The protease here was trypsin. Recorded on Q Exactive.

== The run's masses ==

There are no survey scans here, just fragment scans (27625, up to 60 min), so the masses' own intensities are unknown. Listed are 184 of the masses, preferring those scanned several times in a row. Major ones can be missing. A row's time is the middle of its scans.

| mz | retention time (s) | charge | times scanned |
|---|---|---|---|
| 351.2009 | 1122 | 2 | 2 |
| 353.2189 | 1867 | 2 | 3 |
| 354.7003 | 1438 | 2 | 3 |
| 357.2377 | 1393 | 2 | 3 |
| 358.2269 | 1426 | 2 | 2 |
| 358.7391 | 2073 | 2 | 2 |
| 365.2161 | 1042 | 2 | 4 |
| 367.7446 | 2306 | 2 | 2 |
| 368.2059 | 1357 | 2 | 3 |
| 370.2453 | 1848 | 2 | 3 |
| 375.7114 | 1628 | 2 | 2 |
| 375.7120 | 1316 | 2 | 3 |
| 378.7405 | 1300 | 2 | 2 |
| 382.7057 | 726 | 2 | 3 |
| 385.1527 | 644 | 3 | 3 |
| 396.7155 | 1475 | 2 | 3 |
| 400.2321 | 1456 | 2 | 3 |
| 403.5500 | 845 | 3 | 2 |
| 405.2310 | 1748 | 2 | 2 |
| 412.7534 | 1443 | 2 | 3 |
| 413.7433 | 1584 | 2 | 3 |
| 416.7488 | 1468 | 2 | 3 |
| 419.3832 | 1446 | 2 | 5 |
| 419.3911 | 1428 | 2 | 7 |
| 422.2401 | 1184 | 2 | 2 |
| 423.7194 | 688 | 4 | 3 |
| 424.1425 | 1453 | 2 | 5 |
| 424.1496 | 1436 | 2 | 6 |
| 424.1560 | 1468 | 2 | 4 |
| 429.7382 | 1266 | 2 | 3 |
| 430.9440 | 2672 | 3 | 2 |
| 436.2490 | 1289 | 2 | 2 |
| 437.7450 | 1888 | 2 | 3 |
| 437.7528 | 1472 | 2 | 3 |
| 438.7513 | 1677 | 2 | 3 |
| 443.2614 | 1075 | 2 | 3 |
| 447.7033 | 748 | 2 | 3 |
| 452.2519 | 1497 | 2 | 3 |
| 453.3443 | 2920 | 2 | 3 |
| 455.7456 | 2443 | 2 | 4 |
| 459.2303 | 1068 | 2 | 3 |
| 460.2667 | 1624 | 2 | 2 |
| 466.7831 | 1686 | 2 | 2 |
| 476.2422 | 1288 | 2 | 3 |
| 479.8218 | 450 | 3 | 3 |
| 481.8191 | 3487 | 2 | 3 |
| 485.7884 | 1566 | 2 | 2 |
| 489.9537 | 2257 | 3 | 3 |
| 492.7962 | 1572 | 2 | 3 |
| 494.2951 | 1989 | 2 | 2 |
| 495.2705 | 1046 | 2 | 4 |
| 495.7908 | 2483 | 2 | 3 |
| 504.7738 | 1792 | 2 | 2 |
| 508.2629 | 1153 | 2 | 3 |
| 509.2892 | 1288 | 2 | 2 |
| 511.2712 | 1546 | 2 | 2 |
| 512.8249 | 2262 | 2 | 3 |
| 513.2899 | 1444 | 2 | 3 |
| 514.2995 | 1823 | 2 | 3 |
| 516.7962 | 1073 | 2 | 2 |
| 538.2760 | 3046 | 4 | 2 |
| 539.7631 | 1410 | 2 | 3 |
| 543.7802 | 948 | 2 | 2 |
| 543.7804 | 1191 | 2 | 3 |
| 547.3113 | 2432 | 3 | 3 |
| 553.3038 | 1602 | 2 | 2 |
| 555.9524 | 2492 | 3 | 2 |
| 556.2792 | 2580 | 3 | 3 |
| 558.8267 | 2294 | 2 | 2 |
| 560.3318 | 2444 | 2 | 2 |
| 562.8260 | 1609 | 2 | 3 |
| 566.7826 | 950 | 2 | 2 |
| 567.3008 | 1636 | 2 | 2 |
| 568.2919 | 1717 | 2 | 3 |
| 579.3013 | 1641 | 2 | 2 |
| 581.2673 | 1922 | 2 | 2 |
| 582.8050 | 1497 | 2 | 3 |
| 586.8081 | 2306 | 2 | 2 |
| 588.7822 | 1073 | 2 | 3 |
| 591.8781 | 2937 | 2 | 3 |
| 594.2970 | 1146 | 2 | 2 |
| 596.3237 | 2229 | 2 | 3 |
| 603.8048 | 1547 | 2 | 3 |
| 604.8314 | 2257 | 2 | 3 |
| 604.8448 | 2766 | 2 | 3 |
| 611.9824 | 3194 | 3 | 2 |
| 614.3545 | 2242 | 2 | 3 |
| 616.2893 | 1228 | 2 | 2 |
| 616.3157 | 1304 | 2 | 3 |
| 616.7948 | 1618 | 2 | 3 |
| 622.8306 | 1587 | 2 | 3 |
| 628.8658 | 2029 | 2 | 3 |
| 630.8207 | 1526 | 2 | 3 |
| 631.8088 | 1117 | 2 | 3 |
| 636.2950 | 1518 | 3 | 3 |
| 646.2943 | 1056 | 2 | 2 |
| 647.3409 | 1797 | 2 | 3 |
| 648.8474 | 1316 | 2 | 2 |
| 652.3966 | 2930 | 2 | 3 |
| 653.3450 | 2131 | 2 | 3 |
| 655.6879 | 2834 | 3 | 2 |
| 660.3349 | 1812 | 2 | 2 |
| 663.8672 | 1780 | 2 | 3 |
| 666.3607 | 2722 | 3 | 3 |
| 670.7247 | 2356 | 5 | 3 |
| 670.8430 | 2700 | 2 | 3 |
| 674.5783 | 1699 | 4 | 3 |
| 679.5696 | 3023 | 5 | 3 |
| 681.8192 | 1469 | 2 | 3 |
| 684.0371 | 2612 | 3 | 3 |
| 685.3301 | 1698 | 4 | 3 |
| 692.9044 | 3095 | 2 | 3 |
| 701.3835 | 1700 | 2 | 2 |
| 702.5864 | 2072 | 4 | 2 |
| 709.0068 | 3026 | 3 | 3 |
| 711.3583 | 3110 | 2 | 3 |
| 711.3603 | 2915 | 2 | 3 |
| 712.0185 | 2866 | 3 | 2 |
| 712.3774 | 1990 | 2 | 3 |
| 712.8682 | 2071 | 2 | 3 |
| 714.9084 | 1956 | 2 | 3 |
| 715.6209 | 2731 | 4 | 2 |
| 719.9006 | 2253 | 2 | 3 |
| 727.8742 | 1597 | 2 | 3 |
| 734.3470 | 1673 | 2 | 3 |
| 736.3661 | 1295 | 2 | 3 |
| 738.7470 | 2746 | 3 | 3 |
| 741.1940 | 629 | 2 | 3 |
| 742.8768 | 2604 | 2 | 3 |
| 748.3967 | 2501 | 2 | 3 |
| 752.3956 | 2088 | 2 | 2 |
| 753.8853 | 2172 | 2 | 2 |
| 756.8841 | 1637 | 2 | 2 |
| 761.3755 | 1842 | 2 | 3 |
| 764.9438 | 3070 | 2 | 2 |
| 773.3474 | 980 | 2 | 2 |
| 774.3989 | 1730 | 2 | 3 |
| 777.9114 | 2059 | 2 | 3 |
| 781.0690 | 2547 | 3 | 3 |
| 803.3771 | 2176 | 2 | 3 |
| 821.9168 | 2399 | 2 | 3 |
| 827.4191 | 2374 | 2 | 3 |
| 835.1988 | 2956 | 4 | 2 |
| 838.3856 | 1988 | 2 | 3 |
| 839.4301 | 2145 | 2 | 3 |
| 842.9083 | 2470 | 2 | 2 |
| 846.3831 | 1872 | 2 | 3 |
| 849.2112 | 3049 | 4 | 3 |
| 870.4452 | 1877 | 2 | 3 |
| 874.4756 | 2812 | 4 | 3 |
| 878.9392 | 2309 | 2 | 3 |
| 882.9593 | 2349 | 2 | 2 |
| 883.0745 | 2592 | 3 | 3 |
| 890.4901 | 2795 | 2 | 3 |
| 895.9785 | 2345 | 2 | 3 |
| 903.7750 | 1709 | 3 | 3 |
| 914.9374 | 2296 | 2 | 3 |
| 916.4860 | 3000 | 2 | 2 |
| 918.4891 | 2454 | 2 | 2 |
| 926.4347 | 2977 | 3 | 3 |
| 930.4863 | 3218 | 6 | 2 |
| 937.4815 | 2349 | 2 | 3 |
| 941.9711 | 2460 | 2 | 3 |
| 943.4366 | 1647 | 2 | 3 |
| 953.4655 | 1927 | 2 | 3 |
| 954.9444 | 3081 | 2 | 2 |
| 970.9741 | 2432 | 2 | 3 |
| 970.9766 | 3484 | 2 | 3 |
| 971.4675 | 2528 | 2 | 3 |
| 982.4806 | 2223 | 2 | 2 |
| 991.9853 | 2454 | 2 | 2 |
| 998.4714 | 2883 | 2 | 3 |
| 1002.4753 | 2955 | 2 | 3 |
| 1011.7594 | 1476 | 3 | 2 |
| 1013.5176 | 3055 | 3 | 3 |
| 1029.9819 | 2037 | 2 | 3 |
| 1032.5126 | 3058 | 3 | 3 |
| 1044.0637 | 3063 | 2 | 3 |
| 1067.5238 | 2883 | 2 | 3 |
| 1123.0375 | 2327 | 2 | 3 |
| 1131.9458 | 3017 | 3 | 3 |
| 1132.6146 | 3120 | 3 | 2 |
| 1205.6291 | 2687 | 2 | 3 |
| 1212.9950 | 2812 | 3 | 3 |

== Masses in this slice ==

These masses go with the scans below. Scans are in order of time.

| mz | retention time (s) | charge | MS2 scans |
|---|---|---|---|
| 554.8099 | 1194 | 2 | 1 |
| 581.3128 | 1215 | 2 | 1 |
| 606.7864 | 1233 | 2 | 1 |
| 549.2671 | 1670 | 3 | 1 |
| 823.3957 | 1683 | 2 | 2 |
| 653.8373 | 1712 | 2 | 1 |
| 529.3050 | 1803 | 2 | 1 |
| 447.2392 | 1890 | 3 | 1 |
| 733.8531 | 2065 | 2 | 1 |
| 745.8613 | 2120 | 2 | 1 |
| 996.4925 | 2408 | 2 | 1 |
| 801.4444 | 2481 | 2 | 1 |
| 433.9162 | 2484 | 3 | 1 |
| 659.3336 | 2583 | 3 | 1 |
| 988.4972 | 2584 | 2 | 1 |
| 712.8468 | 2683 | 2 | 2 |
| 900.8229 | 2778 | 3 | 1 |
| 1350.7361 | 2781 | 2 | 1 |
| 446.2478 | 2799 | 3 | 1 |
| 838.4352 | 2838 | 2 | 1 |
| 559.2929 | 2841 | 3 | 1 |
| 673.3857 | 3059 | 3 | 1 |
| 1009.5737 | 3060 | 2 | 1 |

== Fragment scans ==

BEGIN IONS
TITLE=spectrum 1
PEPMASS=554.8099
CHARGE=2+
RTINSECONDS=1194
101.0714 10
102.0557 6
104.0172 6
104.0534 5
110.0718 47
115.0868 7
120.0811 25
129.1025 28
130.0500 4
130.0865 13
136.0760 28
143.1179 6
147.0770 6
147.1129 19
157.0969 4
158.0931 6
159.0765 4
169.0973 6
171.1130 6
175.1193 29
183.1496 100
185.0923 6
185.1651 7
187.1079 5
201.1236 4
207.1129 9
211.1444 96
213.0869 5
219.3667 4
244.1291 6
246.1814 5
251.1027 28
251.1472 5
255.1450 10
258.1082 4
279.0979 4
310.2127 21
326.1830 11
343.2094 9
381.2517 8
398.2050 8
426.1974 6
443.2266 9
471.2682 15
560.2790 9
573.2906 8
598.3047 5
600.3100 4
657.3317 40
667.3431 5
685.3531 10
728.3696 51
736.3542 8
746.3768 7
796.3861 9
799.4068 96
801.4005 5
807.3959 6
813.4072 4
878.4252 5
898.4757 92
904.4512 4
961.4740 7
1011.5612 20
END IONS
Interpreted peaks: 175.12: y(1) | 343.21: y(3) | 471.27: y(4) | 600.31: y(5) | 657.33: y(6) | 728.37: y(7) | 799.41: y(8) | 898.48: y(9) | 1011.56: y(10) | 211.14: b(2) | 310.21: b(3) | 381.25: b(4) | 158.09: y(1)-NH3 | 326.18: y(3)-NH3 | 183.15: a(2) | 143.12: internal VA-CO | 169.10: internal PA | 171.11: internal VA | 258.11: internal EQ | 426.20: internal EQPA | 101.07: immonium Q | 102.06: immonium E
Putative IDs: {"PLVAAGEQPAR": "confident"}

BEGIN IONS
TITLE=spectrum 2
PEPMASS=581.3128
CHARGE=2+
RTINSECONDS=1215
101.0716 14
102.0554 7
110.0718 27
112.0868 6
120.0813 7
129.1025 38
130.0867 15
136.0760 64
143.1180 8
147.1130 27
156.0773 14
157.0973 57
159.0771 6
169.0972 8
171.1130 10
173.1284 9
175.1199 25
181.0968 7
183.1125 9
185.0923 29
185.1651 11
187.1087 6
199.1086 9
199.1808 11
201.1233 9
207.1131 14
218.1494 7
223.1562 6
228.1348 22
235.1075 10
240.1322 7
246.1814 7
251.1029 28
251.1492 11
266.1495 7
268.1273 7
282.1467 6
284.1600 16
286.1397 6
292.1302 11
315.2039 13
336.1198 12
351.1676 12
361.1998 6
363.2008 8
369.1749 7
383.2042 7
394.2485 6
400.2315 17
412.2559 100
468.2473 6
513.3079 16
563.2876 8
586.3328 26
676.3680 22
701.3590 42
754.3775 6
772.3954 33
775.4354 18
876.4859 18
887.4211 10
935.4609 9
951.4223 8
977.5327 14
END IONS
Interpreted peaks: 147.11: y(1) | 218.15: y(2) | 315.20: y(3) | 412.26: y(4) | 513.31: y(5) | 676.37: y(6) | 775.44: y(7) | 876.49: y(8) | 977.53: y(9) | 185.09: b(2) | 286.14: b(3) | 129.10: y(1)-H2O | 130.09: y(1)-NH3 | 201.12: y(2)-NH3 | 394.25: y(4)-H2O | 268.13: b(3)-H2O | 369.17: b(4)-H2O | 468.25: b(5)-H2O | 157.10: a(2) | 169.10: internal PA | 171.11: internal PT-CO | 181.10: internal PT-H2O | 199.11: internal PT | 266.15: internal PPA | 136.08: immonium Y
Putative IDs: {"SPTTVYTPPAK": "confident"}

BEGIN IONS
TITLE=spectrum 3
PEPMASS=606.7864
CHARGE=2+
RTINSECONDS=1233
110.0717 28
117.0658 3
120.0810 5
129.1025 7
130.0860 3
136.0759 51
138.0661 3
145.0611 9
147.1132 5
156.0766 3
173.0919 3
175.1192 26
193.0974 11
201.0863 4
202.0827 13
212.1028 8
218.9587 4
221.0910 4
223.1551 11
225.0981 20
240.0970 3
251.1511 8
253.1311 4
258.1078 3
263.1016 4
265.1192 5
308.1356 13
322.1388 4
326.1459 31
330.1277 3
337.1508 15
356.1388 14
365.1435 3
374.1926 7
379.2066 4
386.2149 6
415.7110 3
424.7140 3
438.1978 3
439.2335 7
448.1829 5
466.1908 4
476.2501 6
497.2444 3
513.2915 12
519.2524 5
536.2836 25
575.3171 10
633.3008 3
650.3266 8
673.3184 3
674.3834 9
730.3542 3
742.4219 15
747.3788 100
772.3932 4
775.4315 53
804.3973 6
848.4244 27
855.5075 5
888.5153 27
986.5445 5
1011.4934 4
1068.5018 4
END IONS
Interpreted peaks: 175.12: y(1) | 439.23: y(3) | 536.28: y(4) | 650.33: y(5) | 747.38: y(6) | 374.19: y(6)^2 | 848.42: y(7) | 424.71: y(7)^2 | 1011.49: y(8) | 1068.50: y(9) | 145.06: b(2) | 202.08: b(3) | 365.14: b(4) | 466.19: b(5) | 519.25: y(4)-NH3 | 633.30: y(5)-NH3 | 730.35: y(6)-NH3 | 415.71: y(7)-H2O^2 | 497.24: y(8)-H2O^2 | 448.18: b(5)-H2O | 117.07: a(2) | 337.15: a(4) | 438.20: a(5) | 193.10: internal GY-CO | 212.10: internal PN | 221.09: internal GY | 265.12: internal YT | 322.14: internal GYT | 136.08: immonium Y
Putative IDs: {"SGGYTPNPTYR": "confident"}

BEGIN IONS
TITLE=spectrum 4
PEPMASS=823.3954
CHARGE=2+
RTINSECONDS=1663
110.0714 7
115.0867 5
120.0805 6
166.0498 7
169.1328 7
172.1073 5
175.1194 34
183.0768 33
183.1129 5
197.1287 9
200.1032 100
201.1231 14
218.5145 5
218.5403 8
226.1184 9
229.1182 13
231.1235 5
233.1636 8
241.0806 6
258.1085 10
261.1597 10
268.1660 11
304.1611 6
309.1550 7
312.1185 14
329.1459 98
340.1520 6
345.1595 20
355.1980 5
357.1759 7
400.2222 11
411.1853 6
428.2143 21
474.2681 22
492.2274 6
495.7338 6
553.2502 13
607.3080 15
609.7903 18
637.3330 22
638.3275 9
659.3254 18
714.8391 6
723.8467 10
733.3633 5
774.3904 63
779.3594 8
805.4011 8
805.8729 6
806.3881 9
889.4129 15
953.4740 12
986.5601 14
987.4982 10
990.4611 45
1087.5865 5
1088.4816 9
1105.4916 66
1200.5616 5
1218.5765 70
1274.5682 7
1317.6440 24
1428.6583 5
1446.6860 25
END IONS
Interpreted peaks: 175.12: y(1) | 304.16: y(2) | 474.27: y(4) | 637.33: y(5) | 774.39: y(6) | 889.41: y(7) | 990.46: y(8) | 495.73: y(8)^2 | 1105.49: y(9) | 553.25: y(9)^2 | 1218.58: y(10) | 609.79: y(10)^2 | 1317.64: y(11) | 659.33: y(11)^2 | 1446.69: y(12) | 723.85: y(12)^2 | 200.10: b(2) | 329.15: b(3) | 428.21: b(4) | 400.22: y(3)-NH3 | 1200.56: y(10)-H2O | 714.84: y(12)-H2O^2 | 779.36: y(13)-NH3^2 | 183.08: b(2)-NH3 | 312.12: b(3)-NH3 | 411.19: b(4)-NH3 | 172.11: a(2) | 201.12: internal EV-CO | 229.12: internal EV | 258.11: internal QE | 357.18: internal QEV | 110.07: immonium H
Putative IDs: {"AQEVLDTDHYGLER": "confident"}

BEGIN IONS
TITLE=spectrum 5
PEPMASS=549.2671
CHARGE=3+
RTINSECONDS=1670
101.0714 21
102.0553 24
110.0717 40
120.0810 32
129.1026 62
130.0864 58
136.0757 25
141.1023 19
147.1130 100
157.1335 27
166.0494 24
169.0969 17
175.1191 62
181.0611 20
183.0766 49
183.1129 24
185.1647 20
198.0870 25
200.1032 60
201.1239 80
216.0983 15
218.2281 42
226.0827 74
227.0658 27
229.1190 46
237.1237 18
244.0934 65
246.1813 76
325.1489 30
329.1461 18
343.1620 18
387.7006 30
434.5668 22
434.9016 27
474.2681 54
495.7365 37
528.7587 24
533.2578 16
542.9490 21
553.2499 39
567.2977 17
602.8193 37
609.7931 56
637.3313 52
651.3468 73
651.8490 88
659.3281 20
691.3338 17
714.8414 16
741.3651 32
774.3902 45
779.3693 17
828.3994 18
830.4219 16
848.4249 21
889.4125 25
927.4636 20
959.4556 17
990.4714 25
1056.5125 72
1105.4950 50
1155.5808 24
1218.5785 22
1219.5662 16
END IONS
The same neutral mass as scan 4, at another charge and at about the same time. Shared peaks include scan 4's y(7), y(8), y(8)^2, y(9), y(9)^2, y(10), y(10)^2 and y(11)^2.
Interpreted peaks: 175.12: y(1) | 474.27: y(4) | 637.33: y(5) | 774.39: y(6) | 387.70: y(6)^2 | 889.41: y(7) | 990.47: y(8) | 495.74: y(8)^2 | 1105.50: y(9) | 553.25: y(9)^2 | 1218.58: y(10) | 609.79: y(10)^2 | 659.33: y(11)^2 | 200.10: b(2) | 329.15: b(3) | 714.84: y(12)-H2O^2 | 779.37: y(13)-NH3^2 | 183.08: b(2)-NH3 | 101.07: immonium Q | 102.06: immonium E | 110.07: immonium H | 136.08: immonium Y
Putative IDs: {"AQEVLDTDHYGLER": "confident"}

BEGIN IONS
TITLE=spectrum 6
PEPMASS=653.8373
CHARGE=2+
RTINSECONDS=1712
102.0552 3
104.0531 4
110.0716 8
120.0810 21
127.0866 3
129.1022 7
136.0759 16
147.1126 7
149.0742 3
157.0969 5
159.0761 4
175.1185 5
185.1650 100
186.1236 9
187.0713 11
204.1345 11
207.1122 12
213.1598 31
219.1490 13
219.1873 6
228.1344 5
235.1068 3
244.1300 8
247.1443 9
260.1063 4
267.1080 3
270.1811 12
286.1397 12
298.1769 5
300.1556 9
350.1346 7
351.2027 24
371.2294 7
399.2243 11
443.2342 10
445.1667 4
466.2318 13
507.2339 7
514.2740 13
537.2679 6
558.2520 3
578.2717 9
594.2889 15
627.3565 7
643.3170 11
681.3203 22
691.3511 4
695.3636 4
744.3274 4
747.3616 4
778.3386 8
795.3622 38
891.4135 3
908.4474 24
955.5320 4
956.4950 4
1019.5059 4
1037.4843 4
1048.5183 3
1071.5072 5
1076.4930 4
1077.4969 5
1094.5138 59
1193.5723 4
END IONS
Interpreted peaks: 147.11: y(1) | 204.13: y(2) | 351.20: y(3) | 466.23: y(4) | 537.27: y(5) | 594.29: y(6) | 681.32: y(7) | 795.36: y(8) | 908.45: y(9) | 1037.48: y(10) | 1094.51: y(11) | 1193.57: y(12) | 213.16: b(2) | 270.18: b(3) | 399.22: b(4) | 129.10: y(1)-H2O | 186.12: y(2)-H2O | 778.34: y(8)-NH3 | 891.41: y(9)-NH3 | 1076.49: y(11)-H2O | 185.17: a(2) | 371.23: a(4) | 157.10: internal VG | 159.08: internal GE-CO | 187.07: internal GE | 228.13: internal IN | 286.14: internal VGE | 300.16: internal GEI | 102.06: immonium E | 120.08: immonium F | 1077.50: y(11)-H2O isotope
Putative IDs: {"LVGEINSGADFGK": "confident"}

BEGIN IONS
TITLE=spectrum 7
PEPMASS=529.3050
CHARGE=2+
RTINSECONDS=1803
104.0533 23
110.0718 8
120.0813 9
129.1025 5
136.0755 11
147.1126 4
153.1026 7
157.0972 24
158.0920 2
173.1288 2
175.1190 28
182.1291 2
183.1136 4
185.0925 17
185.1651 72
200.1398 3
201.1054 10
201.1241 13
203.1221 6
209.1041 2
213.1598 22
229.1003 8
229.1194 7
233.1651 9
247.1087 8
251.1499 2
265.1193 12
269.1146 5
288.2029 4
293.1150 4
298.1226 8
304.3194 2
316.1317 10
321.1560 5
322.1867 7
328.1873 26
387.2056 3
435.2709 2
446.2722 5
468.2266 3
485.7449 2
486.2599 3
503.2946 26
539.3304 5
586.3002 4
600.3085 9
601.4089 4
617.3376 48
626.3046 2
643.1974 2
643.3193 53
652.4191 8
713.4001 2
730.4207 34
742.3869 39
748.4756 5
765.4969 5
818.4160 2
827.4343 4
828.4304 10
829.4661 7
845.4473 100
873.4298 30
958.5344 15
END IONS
Interpreted peaks: 175.12: y(1) | 288.20: y(2) | 446.27: y(4) | 503.29: y(5) | 617.34: y(6) | 730.42: y(7) | 845.45: y(8) | 958.53: y(9) | 213.16: b(2) | 328.19: b(3) | 158.09: y(1)-NH3 | 600.31: y(6)-NH3 | 713.40: y(7)-NH3 | 827.43: y(8)-H2O | 185.17: a(2) | 201.12: internal LD-CO | 229.12: internal LD
Putative IDs: {"VLDLNGGTLR": "confident"}
Likely interfering peptide: SPMVGTFYR [z=2] - 185.09: b(2) | 316.13: b(3) | 586.30: y(4) | 643.32: y(5) | 742.39: y(6) | 873.43: y(7)

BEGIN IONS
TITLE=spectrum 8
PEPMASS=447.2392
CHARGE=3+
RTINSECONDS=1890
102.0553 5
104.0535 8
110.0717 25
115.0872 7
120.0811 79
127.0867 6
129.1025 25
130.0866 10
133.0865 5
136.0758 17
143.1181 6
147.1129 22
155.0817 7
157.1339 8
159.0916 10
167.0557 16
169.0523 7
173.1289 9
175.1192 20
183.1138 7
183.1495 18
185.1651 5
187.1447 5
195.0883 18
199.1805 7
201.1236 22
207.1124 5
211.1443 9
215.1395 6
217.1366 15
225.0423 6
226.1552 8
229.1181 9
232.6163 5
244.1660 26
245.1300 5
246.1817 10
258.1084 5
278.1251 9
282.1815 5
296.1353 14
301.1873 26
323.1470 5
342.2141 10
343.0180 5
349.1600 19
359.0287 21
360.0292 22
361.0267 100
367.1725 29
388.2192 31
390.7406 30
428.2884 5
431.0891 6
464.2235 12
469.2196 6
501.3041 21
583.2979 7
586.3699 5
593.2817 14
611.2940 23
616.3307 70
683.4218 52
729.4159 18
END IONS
Interpreted peaks: 147.11: y(1) | 244.17: y(2) | 301.19: y(3) | 388.22: y(4) | 501.30: y(5) | 616.33: y(6) | 729.42: y(7) | 195.09: b(2) | 296.14: b(3) | 367.17: b(4) | 464.22: b(5) | 232.62: b(5)^2 | 611.29: b(6) | 129.10: y(1)-H2O | 130.09: y(1)-NH3 | 226.16: y(2)-H2O | 278.13: b(3)-H2O | 349.16: b(4)-H2O | 593.28: b(6)-H2O | 583.30: a(6) | 127.09: internal GP-CO | 155.08: internal GP | 173.13: internal LS-CO | 183.11: internal LS-H2O | 201.12: internal LS | 229.12: internal ID | 245.13: internal PF | 110.07: immonium H | 120.08: immonium F
Putative IDs: {"GHTAPFIDLSGPK": "confident"}

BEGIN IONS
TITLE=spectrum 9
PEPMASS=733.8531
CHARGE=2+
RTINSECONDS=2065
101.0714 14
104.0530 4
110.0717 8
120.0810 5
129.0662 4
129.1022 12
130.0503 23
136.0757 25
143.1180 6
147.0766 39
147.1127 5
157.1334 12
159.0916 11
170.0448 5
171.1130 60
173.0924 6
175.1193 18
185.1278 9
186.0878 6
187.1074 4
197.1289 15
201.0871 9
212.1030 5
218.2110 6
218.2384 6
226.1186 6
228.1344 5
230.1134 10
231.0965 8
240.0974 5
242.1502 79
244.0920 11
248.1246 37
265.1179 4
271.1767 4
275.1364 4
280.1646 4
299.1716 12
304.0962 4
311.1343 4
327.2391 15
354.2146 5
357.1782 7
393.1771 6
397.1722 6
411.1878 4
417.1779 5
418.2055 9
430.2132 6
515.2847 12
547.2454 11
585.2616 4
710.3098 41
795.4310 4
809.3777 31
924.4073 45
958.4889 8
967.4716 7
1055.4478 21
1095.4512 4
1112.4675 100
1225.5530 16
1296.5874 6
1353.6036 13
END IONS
Interpreted peaks: 175.12: y(1) | 418.21: y(3) | 547.25: y(4) | 710.31: y(5) | 809.38: y(6) | 924.41: y(7) | 1055.45: y(8) | 1112.47: y(9) | 1225.55: y(10) | 1296.59: y(11) | 1353.60: y(12) | 171.11: b(2) | 242.15: b(3) | 1095.45: y(9)-NH3 | 143.12: a(2) | 101.07: internal GA-CO | 129.07: internal GA | 157.13: internal AL-CO | 185.13: internal AL | 244.09: internal EN | 299.17: internal GALG | 304.10: internal GMD | 417.18: internal LGMD | 104.05: immonium M | 136.08: immonium Y
Putative IDs: {"IGALGMDVYENER": "confident"}

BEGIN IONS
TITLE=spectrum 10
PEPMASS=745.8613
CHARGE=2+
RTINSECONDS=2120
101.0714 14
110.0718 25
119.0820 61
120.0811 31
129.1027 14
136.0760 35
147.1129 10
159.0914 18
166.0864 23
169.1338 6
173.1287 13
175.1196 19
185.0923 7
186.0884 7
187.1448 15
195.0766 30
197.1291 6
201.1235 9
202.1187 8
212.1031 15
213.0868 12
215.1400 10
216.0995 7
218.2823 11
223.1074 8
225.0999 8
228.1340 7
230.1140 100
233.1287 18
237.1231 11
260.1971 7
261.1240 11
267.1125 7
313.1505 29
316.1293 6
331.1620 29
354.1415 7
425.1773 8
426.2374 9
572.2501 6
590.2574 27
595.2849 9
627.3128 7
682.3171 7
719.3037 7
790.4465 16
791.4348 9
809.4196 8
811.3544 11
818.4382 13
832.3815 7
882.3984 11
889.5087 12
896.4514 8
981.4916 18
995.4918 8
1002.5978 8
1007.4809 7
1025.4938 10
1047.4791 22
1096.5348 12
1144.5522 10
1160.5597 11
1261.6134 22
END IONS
Interpreted peaks: 166.09: y(1) | 237.12: y(2) | 590.26: y(5) | 719.30: y(6) | 832.38: y(7) | 1047.48: y(9) | 1160.56: y(10) | 1261.61: y(11) | 230.11: b(2) | 331.16: b(3) | 572.25: y(5)-H2O | 212.10: b(2)-H2O | 213.09: b(2)-NH3 | 313.15: b(3)-H2O | 426.24: b(4)-H2O | 202.12: a(2) | 173.13: internal LS-CO | 187.14: internal TL-CO | 197.13: internal TL-H2O | 201.12: internal LS | 215.14: internal TL | 216.10: internal SQ | 225.10: internal HS | 354.14: internal EHS | 425.18: internal HSEA | 101.07: immonium Q | 110.07: immonium H | 120.08: immonium F
Putative IDs: {"TQTLSQLEHSEAF": "confident"}

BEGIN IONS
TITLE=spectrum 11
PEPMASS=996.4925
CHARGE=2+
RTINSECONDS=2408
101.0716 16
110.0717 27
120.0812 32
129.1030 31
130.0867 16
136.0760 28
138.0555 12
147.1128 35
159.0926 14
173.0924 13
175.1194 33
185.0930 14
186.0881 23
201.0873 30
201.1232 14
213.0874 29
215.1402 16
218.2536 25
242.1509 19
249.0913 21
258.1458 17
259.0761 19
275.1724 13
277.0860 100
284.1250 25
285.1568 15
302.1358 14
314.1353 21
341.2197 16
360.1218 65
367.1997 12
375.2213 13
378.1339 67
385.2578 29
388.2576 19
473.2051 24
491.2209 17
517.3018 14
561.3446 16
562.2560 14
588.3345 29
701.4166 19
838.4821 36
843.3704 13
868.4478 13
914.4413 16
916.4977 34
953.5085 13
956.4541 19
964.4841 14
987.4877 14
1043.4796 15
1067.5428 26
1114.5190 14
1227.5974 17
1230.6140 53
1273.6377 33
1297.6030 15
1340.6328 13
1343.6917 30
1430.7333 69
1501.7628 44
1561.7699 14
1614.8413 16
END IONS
Interpreted peaks: 147.11: y(1) | 275.17: y(2) | 388.26: y(3) | 517.30: y(4) | 588.33: y(5) | 701.42: y(6) | 838.48: y(7) | 953.51: y(8) | 1067.54: y(9) | 1230.61: y(10) | 1343.69: y(11) | 1430.73: y(12) | 1501.76: y(13) | 1614.84: y(14) | 277.09: b(2) | 378.13: b(3) | 491.22: b(4) | 562.26: b(5) | 129.10: y(1)-H2O | 130.09: y(1)-NH3 | 258.15: y(2)-NH3 | 213.09: b(2)-CH4SO | 259.08: b(2)-H2O | 314.14: b(3)-CH4SO | 360.12: b(3)-H2O | 473.21: b(4)-H2O | 914.44: b(16)-H2O^2 | 249.09: a(2) | 987.49: precursor-H2O^2 | 173.09: internal AE-CO | 201.09: internal AE | 201.12: internal SL | 215.14: internal TL | 242.15: internal LQ | 101.07: immonium Q | 110.07: immonium H | 136.08: immonium Y
Putative IDs: {"M[Oxidation]ETLASLYNDHLAELQK": "confident"}

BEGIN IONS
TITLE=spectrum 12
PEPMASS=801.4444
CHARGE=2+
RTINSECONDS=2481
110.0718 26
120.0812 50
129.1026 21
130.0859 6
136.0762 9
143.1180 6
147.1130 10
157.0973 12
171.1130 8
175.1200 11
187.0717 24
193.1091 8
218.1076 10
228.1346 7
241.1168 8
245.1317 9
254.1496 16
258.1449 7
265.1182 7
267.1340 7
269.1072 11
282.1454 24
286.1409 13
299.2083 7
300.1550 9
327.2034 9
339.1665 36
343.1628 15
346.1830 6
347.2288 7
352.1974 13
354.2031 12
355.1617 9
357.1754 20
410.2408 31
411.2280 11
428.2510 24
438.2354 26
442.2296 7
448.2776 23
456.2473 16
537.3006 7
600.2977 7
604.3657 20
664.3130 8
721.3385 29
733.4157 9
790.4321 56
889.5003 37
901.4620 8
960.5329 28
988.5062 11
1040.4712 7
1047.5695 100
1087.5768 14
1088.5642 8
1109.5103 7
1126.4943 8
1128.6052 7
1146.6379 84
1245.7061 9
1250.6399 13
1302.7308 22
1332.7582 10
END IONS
Interpreted peaks: 147.11: y(1) | 347.23: y(3) | 448.28: y(4) | 604.37: y(6) | 733.42: y(7) | 790.43: y(8) | 889.50: y(9) | 960.53: y(10) | 1047.57: y(11) | 1146.64: y(12) | 1245.71: y(13) | 1302.73: y(14) | 187.07: b(2) | 300.16: b(3) | 357.18: b(4) | 456.25: b(5) | 129.10: y(1)-H2O | 130.09: y(1)-NH3 | 282.15: b(3)-H2O | 339.17: b(4)-H2O | 438.24: b(5)-H2O | 537.30: b(6)-H2O | 428.25: a(5) | 143.12: internal GI-CO | 157.10: internal GV | 171.11: internal GI | 228.13: internal GIG | 258.14: internal VSA | 286.14: internal VGE | 327.20: internal GIGV | 343.16: internal VGEG
Putative IDs: {"EGIGVVSAVGEGVTSLK": "confident"}

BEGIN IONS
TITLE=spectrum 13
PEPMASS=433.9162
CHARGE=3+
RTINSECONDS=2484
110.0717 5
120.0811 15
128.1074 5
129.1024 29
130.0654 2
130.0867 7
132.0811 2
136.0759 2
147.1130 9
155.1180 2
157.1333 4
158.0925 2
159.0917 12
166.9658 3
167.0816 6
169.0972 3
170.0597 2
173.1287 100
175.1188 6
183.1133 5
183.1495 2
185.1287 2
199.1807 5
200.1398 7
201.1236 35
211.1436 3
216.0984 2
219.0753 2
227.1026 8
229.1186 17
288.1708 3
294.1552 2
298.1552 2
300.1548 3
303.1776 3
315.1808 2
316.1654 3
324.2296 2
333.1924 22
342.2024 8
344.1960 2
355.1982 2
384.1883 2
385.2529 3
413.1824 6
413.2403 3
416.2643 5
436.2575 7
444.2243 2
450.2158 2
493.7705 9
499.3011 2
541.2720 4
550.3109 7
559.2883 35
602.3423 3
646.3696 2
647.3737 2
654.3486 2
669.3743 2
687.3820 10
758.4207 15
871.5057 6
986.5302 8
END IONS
Interpreted peaks: 147.11: y(1) | 333.19: y(2) | 559.29: y(4) | 687.38: y(5) | 344.20: y(5)^2 | 758.42: y(6) | 871.51: y(7) | 436.26: y(7)^2 | 986.53: y(8) | 493.77: y(8)^2 | 550.31: y(9)^2 | 201.12: b(2) | 129.10: y(1)-H2O | 130.09: y(1)-NH3 | 315.18: y(2)-H2O | 316.17: y(2)-NH3 | 444.22: y(3)-H2O | 541.27: y(4)-H2O | 669.37: y(5)-H2O | 183.11: b(2)-H2O | 173.13: a(2) | 157.13: internal LA-CO | 185.13: internal LA | 200.14: internal AK | 227.10: internal PE | 229.12: internal LD | 300.15: internal DLA | 342.20: internal LLD | 355.20: internal KPE | 413.18: internal PEW | 413.24: internal LDLA | 159.09: immonium W
Putative IDs: {"SLLDLAKPEWK": "confident"}

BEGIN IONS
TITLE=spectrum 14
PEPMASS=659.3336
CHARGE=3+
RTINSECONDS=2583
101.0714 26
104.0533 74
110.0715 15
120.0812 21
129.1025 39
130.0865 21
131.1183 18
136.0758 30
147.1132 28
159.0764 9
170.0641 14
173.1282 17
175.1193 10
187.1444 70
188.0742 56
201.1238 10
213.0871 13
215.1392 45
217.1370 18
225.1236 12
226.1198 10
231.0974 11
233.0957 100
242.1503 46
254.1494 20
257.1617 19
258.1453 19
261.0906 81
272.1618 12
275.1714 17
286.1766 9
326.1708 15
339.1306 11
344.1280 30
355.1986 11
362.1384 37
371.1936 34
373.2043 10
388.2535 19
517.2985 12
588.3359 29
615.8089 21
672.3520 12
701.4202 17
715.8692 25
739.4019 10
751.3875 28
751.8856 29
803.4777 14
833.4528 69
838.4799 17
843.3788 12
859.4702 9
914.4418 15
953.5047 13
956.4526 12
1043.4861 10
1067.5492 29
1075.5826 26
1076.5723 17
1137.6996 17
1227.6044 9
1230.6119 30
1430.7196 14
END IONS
Relative to scan 11, this peptide measures about 15.99 Da lighter. Recurring here: that scan's y(4), y(5), y(6), y(7), y(8), y(9), y(10) and y(12). Shifted by that mass: that scan's b(2) to 261.09, b(3) to 362.14.
Interpreted peaks: 147.11: y(1) | 275.17: y(2) | 388.25: y(3) | 517.30: y(4) | 588.34: y(5) | 701.42: y(6) | 838.48: y(7) | 953.50: y(8) | 1067.55: y(9) | 1230.61: y(10) | 615.81: y(10)^2 | 672.35: y(11)^2 | 1430.72: y(12) | 715.87: y(12)^2 | 751.39: y(13)^2 | 261.09: b(2) | 362.14: b(3) | 129.10: y(1)-H2O | 130.09: y(1)-NH3 | 257.16: y(2)-H2O | 258.15: y(2)-NH3 | 344.13: b(3)-H2O | 233.10: a(2) | 159.08: internal AS | 173.13: internal SL-CO | 187.14: internal TL-CO | 201.12: internal SL | 213.09: internal ET-H2O | 215.14: internal TL | 231.10: internal ET | 242.15: internal LQ | 254.15: internal LAS-H2O | 272.16: internal LAS | 286.18: internal TLA | 371.19: internal ELQ | 101.07: immonium Q | 104.05: immonium M | 110.07: immonium H | 136.08: immonium Y | 751.89: y(13)^2 isotope
Putative IDs: {"METLASLYNDHLAELQK": "confident"}

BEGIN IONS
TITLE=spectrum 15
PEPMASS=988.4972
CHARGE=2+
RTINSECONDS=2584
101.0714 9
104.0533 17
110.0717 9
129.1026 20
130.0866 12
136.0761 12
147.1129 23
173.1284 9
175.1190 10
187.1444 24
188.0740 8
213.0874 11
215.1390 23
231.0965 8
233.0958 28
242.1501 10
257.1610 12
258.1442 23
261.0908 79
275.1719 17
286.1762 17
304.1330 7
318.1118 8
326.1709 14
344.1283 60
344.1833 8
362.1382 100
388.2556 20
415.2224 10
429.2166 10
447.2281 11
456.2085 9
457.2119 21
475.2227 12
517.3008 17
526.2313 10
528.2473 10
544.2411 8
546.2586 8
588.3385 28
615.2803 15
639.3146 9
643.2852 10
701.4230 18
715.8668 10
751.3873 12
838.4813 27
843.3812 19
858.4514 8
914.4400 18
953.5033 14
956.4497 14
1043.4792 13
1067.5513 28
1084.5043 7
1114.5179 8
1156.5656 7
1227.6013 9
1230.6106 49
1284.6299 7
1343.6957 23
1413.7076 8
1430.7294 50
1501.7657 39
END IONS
Same neutral mass as scan 14, at another charge and at about the same time. The peaks in common include scan 14's y(6), y(7), y(8), y(9), y(10), y(12), y(12)^2 and y(13)^2.
Interpreted peaks: 147.11: y(1) | 275.17: y(2) | 388.26: y(3) | 517.30: y(4) | 588.34: y(5) | 701.42: y(6) | 838.48: y(7) | 953.50: y(8) | 1067.55: y(9) | 1230.61: y(10) | 1343.70: y(11) | 1430.73: y(12) | 715.87: y(12)^2 | 1501.77: y(13) | 751.39: y(13)^2 | 858.45: y(15)^2 | 261.09: b(2) | 362.14: b(3) | 475.22: b(4) | 546.26: b(5) | 129.10: y(1)-H2O | 130.09: y(1)-NH3 | 257.16: y(2)-H2O | 258.14: y(2)-NH3 | 1413.71: y(12)-NH3 | 344.13: b(3)-H2O | 457.21: b(4)-H2O | 528.25: b(5)-H2O | 615.28: b(6)-H2O | 233.10: a(2) | 447.23: a(4) | 187.14: internal TL-CO | 213.09: internal ET-H2O | 215.14: internal TL | 231.10: internal ET | 242.15: internal LQ | 286.18: internal TLA | 326.17: internal ETL-H2O | 344.18: internal ETL | 415.22: internal ETLA | 101.07: immonium Q | 104.05: immonium M | 110.07: immonium H | 136.08: immonium Y
Putative IDs: {"METLASLYNDHLAELQK": "confident"}

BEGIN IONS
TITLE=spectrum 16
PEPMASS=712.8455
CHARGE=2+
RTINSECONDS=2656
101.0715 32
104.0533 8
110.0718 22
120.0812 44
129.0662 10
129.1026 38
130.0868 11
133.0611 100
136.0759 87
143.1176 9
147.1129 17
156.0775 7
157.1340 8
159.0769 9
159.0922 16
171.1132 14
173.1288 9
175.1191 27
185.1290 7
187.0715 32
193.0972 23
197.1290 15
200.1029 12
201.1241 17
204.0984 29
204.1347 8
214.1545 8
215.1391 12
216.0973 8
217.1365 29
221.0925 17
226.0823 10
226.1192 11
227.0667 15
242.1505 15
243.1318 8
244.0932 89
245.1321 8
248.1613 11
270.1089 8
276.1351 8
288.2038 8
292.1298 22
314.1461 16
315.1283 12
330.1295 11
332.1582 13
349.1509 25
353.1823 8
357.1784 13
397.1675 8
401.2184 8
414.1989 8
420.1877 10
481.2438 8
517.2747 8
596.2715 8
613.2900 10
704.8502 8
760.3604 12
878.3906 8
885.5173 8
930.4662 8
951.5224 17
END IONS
Interpreted peaks: 133.06: y(1) | 204.10: y(2) | 332.16: y(3) | 244.09: b(2) | 357.18: b(3) | 414.20: b(4) | 613.29: b(7) | 760.36: b(8) | 930.47: b(10) | 187.07: y(2)-NH3 | 314.15: y(3)-H2O | 315.13: y(3)-NH3 | 226.08: b(2)-H2O | 227.07: b(2)-NH3 | 397.17: b(4)-NH3 | 596.27: b(7)-NH3 | 216.10: a(2) | 129.07: internal GA | 143.12: internal LG-CO | 171.11: internal LG | 193.10: internal GY-CO | 200.10: internal QA | 214.15: internal QL-CO | 221.09: internal GY | 242.15: internal QL | 276.14: internal GAF | 292.13: internal YQ | 349.15: internal GYQ | 420.19: internal GYQA | 481.24: internal FLGY | 101.07: immonium Q | 120.08: immonium F | 136.08: immonium Y
Putative IDs: {"DQLGAGAFLGYQAN": "confident"}

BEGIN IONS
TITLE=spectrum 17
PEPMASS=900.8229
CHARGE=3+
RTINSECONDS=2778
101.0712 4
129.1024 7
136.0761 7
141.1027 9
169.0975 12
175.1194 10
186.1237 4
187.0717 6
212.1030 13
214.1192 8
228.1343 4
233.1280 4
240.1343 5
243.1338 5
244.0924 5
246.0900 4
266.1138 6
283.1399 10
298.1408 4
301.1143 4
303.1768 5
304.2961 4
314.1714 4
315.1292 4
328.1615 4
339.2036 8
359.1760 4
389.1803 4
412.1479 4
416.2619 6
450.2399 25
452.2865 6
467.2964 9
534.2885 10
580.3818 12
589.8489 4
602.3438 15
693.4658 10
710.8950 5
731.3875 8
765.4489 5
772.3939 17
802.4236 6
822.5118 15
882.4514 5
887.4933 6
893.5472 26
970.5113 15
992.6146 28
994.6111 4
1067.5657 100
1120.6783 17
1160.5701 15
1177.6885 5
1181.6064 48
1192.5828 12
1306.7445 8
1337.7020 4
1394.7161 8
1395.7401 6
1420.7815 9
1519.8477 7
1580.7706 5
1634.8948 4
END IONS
Interpreted peaks: 175.12: y(1) | 303.18: y(2) | 416.26: y(3) | 602.34: y(4) | 731.39: y(5) | 802.42: y(6) | 450.24: y(7)^2 | 970.51: y(8) | 1067.57: y(9) | 534.29: y(9)^2 | 1181.61: y(10) | 1337.70: y(12) | 1394.72: y(13) | 1580.77: y(15) | 467.30: b(5) | 580.38: b(6) | 693.47: b(7) | 822.51: b(8) | 893.55: b(9) | 992.61: b(10) | 1120.68: b(11) | 1177.69: b(12) | 1306.74: b(13) | 1420.78: b(15) | 710.90: b(15)^2 | 1519.85: b(16) | 882.45: y(7)-NH3 | 141.10: internal PA-CO | 169.10: internal PA | 186.12: internal VN-CO | 187.07: internal GE | 212.10: internal NP | 214.12: internal VN | 228.13: internal VQ | 240.13: internal PAA | 243.13: internal LE | 244.09: internal GEG | 283.14: internal NPA | 298.14: internal PAE | 301.11: internal GEGG | 314.17: internal LEA | 315.13: internal QGE | 328.16: internal GGVN | 339.20: internal PAAV | 452.29: internal PAAVI | 101.07: immonium Q
Putative IDs: {"KPAAVILEAVQGEGGVNPAPAEWLQR": "confident"}

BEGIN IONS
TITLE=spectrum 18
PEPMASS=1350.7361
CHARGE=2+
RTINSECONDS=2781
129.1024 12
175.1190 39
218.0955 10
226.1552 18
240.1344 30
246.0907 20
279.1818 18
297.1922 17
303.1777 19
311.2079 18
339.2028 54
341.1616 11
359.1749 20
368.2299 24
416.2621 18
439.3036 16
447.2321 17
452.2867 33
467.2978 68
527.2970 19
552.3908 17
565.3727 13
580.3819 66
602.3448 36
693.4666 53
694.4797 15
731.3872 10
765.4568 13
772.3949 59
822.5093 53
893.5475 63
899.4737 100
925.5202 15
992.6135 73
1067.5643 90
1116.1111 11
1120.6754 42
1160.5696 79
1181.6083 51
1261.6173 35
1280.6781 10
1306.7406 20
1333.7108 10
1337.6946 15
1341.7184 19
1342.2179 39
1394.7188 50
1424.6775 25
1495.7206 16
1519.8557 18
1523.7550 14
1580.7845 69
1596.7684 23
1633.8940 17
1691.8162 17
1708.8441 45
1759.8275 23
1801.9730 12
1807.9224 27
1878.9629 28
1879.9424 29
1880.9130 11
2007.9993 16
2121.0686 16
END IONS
The same neutral mass as scan 17, in a different charge state and at about the same time. Recurring here: that scan's y(3), y(4), y(5), y(9), y(10), y(12), y(13) and y(15).
Interpreted peaks: 175.12: y(1) | 303.18: y(2) | 416.26: y(3) | 602.34: y(4) | 731.39: y(5) | 899.47: y(7) | 1067.56: y(9) | 1181.61: y(10) | 1280.68: y(11) | 1337.69: y(12) | 1394.72: y(13) | 1523.76: y(14) | 1580.78: y(15) | 1708.84: y(16) | 1807.92: y(17) | 1878.96: y(18) | 2008.00: y(19) | 2121.07: y(20) | 226.16: b(2) | 297.19: b(3) | 368.23: b(4) | 467.30: b(5) | 580.38: b(6) | 693.47: b(7) | 822.51: b(8) | 893.55: b(9) | 992.61: b(10) | 1120.68: b(11) | 1306.74: b(13) | 1519.86: b(16) | 1633.89: b(17) | 1801.97: b(19) | 1691.82: y(16)-NH3 | 279.18: b(3)-H2O | 439.30: a(5) | 552.39: a(6) | 1341.72: precursor-H2O^2 | 1342.22: precursor-NH3^2 | 240.13: internal PAA | 339.20: internal PAAV | 452.29: internal PAAVI | 565.37: internal PAAVIL
Putative IDs: {"KPAAVILEAVQGEGGVNPAPAEWLQR": "confident"}
Likely interfering peptide: NMLENPGWYTAYTPYQPEVSQGR [z=2] - 246.09: b(2) | 359.17: b(3) | 447.23: y(4) | 772.39: y(7) | 1160.57: y(10) | 1261.62: y(11) | 1424.68: y(12) | 1495.72: y(13) | 1596.77: y(14) | 1759.83: y(15)

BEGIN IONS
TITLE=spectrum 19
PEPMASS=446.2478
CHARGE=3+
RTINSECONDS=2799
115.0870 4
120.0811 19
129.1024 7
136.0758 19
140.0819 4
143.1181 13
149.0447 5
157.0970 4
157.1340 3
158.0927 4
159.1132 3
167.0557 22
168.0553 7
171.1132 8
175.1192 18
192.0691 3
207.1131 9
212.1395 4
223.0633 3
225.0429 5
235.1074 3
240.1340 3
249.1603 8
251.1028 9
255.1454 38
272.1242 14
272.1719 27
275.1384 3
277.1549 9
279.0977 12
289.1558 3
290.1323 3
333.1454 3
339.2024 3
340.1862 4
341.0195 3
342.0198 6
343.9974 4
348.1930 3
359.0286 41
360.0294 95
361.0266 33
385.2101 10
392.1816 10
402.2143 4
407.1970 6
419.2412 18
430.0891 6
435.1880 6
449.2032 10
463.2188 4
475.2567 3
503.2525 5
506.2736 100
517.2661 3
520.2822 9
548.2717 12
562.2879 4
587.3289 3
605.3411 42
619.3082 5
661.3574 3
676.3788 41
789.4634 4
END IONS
Interpreted peaks: 175.12: y(1) | 272.17: y(2) | 419.24: y(3) | 506.27: y(4) | 605.34: y(5) | 676.38: y(6) | 789.46: y(7) | 171.11: b(2) | 385.21: b(4) | 548.27: b(5) | 661.36: b(6) | 158.09: y(1)-NH3 | 255.15: y(2)-NH3 | 402.21: y(3)-NH3 | 587.33: y(5)-H2O | 143.12: a(2) | 129.10: internal GV-CO | 157.10: internal GV | 207.11: internal SF-CO | 235.11: internal SF | 249.16: internal YL-CO | 251.10: internal DY-CO | 272.12: internal GVD | 277.15: internal YL | 279.10: internal DY | 348.19: internal YLA | 392.18: internal DYL | 435.19: internal GVDY | 463.22: internal DYLA | 120.08: immonium F | 136.08: immonium Y
Putative IDs: {"IGVDYLAVSFPR": "confident"}

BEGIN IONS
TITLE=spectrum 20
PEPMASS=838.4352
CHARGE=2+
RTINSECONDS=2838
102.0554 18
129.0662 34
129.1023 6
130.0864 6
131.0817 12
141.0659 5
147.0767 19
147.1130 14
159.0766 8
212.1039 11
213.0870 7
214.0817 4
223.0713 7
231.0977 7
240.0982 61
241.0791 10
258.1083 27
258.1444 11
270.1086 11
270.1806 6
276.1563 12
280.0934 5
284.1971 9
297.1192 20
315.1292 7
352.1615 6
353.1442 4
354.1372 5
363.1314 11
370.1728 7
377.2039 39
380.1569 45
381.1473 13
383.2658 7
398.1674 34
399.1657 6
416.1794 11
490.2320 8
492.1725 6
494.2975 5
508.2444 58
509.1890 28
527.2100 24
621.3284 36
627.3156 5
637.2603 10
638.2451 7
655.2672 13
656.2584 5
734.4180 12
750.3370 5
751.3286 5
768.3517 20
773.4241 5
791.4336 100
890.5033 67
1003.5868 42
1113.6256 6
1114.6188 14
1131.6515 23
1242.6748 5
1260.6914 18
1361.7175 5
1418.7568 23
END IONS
Interpreted peaks: 147.11: y(1) | 276.16: y(2) | 377.20: y(3) | 508.24: y(4) | 621.33: y(5) | 734.42: y(6) | 791.43: y(7) | 890.50: y(8) | 1003.59: y(9) | 1131.65: y(10) | 1260.69: y(11) | 1418.76: y(13) | 258.11: b(2) | 315.13: b(3) | 416.18: b(4) | 129.10: y(1)-H2O | 130.09: y(1)-NH3 | 258.14: y(2)-H2O | 490.23: y(4)-H2O | 773.42: y(7)-H2O | 1113.63: y(10)-H2O | 1114.62: y(10)-NH3 | 1242.67: y(11)-H2O | 240.10: b(2)-H2O | 241.08: b(2)-NH3 | 297.12: b(3)-H2O | 398.17: b(4)-H2O | 527.21: b(5)-H2O | 655.27: b(6)-H2O | 656.26: b(6)-NH3 | 768.35: b(7)-H2O | 102.06: a(1) | 131.08: internal GT-CO | 141.07: internal GT-H2O | 159.08: internal GT | 213.09: internal TE-H2O | 231.10: internal TE | 270.18: internal LVG | 284.20: internal GLI | 383.27: internal LVGL
Putative IDs: {"EQGTEQLVGLIMTEK": "confident"}

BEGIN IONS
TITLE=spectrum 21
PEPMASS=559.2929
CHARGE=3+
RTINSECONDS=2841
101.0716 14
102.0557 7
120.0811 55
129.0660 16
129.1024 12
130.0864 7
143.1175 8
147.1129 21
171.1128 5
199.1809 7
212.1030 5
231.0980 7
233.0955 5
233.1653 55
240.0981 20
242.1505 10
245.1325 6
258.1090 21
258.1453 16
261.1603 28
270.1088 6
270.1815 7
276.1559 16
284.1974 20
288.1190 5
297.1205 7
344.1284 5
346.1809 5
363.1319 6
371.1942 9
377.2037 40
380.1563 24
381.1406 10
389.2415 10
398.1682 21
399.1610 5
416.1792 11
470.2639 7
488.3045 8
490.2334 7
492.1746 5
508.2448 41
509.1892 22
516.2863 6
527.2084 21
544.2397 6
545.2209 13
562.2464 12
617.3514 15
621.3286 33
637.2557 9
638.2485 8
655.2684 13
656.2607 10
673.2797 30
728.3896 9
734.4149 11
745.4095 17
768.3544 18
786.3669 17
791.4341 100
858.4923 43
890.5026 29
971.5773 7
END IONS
Same neutral mass as scan 20, at another charge and at about the same time. Recurring here: scan 20's y(1), y(2), y(3), y(4), y(5), y(6), y(7) and y(8).
Interpreted peaks: 147.11: y(1) | 276.16: y(2) | 377.20: y(3) | 508.24: y(4) | 621.33: y(5) | 734.41: y(6) | 791.43: y(7) | 890.50: y(8) | 258.11: b(2) | 416.18: b(4) | 545.22: b(5) | 673.28: b(6) | 786.37: b(7) | 129.10: y(1)-H2O | 130.09: y(1)-NH3 | 258.15: y(2)-H2O | 490.23: y(4)-H2O | 240.10: b(2)-H2O | 297.12: b(3)-H2O | 398.17: b(4)-H2O | 527.21: b(5)-H2O | 655.27: b(6)-H2O | 768.35: b(7)-H2O | 102.06: a(1) | 143.12: internal GL-CO | 171.11: internal GL | 231.10: internal TE | 233.10: internal MT | 242.15: internal QL | 245.13: internal IM | 270.11: internal GTE-H2O | 270.18: internal LVG | 284.20: internal GLI | 288.12: internal GTE | 346.18: internal IMT | 371.19: internal EQL | 470.26: internal EQLV | 101.07: immonium Q
Putative IDs: {"EQGTEQLVGLIMTEK": "confident"}
Likely interfering peptide: FLLQEVLEK [z=2] - 261.16: b(2) | 389.24: y(3) | 617.35: y(5) | 745.41: y(6) | 858.49: y(7) | 971.58: y(8)

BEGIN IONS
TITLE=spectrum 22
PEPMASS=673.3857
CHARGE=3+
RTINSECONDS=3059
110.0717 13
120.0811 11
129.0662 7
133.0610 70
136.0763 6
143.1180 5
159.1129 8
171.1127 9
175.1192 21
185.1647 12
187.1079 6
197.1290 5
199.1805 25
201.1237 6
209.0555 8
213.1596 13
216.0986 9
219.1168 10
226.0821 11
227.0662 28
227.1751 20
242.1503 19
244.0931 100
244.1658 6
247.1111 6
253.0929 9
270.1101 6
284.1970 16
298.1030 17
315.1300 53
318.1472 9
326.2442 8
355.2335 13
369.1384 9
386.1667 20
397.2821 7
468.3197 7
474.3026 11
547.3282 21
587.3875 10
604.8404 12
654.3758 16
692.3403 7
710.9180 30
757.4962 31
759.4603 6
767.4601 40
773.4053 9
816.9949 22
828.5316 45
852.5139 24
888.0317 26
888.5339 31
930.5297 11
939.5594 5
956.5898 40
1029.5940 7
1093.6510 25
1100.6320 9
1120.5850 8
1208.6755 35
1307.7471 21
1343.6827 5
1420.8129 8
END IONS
Interpreted peaks: 175.12: y(1) | 474.30: y(4) | 587.39: y(5) | 757.50: y(7) | 828.53: y(8) | 956.59: y(9) | 1093.65: y(10) | 547.33: y(10)^2 | 1208.68: y(11) | 604.84: y(11)^2 | 1307.75: y(12) | 654.38: y(12)^2 | 710.92: y(13)^2 | 767.46: y(14)^2 | 816.99: y(15)^2 | 852.51: y(16)^2 | 888.03: y(17)^2 | 244.09: b(2) | 315.13: b(3) | 386.17: b(4) | 939.56: y(9)-NH3 | 226.08: b(2)-H2O | 227.07: b(2)-NH3 | 298.10: b(3)-NH3 | 369.14: b(4)-NH3 | 216.10: a(2) | 129.07: internal AG | 143.12: internal AV-CO | 171.11: internal AV | 185.16: internal VL-CO | 199.18: internal LL-CO | 201.12: internal LS | 213.16: internal VL | 227.18: internal LL | 242.15: internal AAV | 253.09: internal DH | 284.20: internal AVL | 326.24: internal VLL | 355.23: internal AAVL | 397.28: internal AVLL | 110.07: immonium H | 888.53: y(17)^2 isotope
Putative IDs: {"DQAAVLLVDHQAGLLSLVR": "confident"}

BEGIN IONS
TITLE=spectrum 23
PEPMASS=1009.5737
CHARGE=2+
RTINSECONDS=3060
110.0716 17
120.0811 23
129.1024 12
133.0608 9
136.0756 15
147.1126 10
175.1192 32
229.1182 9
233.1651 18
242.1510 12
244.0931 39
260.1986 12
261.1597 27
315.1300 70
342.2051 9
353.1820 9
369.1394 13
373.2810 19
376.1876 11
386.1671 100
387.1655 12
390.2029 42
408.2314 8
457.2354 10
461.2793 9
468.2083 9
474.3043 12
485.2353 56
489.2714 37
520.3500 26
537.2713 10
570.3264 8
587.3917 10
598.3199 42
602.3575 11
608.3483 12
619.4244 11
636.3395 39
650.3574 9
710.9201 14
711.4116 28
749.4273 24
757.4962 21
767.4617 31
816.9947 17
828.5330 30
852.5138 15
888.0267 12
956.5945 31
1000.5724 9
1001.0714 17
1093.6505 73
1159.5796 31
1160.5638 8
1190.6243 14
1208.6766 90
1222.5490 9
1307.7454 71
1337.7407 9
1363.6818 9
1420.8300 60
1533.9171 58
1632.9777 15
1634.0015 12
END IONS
Same neutral mass as scan 22, in a different charge state and at about the same time. Shared peaks include scan 22's y(10), y(11), y(12), y(13)^2, y(14)^2, y(15)^2, y(16)^2 and y(17)^2.
Interpreted peaks: 175.12: y(1) | 474.30: y(4) | 587.39: y(5) | 757.50: y(7) | 828.53: y(8) | 956.59: y(9) | 1093.65: y(10) | 1208.68: y(11) | 1307.75: y(12) | 1420.83: y(13) | 710.92: y(13)^2 | 1533.92: y(14) | 767.46: y(14)^2 | 1632.98: y(15) | 816.99: y(15)^2 | 852.51: y(16)^2 | 888.03: y(17)^2 | 244.09: b(2) | 315.13: b(3) | 386.17: b(4) | 485.24: b(5) | 598.32: b(6) | 711.41: b(7) | 1190.62: b(11) | 369.14: b(4)-NH3 | 468.21: b(5)-NH3 | 570.33: a(6) | 1000.57: precursor-H2O^2 | 1001.07: precursor-NH3^2 | 242.15: internal AAV | 110.07: immonium H
Putative IDs: {"DQAAVLLVDHQAGLLSLVR": "confident"}

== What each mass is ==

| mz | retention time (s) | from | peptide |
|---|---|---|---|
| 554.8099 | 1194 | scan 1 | PLVAAGEQPAR |
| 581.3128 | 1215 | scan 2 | SPTTVYTPPAK |
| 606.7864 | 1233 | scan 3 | SGGYTPNPTYR |
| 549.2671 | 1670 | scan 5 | AQEVLDTDHYGLER |
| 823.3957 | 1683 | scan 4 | AQEVLDTDHYGLER |
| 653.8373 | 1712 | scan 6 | LVGEINSGADFGK |
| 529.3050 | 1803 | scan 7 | VLDLNGGTLR |
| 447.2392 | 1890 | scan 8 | GHTAPFIDLSGPK |
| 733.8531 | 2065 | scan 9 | IGALGMDVYENER |
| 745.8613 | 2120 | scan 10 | TQTLSQLEHSEAF |
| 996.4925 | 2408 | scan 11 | M[Oxidation]ETLASLYNDHLAELQK |
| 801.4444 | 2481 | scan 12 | EGIGVVSAVGEGVTSLK |
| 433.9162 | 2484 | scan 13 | SLLDLAKPEWK |
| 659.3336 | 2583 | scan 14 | METLASLYNDHLAELQK |
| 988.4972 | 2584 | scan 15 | METLASLYNDHLAELQK |
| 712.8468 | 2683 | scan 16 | DQLGAGAFLGYQAN |
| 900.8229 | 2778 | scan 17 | KPAAVILEAVQGEGGVNPAPAEWLQR |
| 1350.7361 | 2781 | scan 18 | KPAAVILEAVQGEGGVNPAPAEWLQR |
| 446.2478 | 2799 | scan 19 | IGVDYLAVSFPR |
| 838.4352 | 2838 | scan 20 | EQGTEQLVGLIMTEK |
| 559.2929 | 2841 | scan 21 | EQGTEQLVGLIMTEK |
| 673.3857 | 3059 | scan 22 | DQAAVLLVDHQAGLLSLVR |
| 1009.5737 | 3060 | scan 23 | DQAAVLLVDHQAGLLSLVR |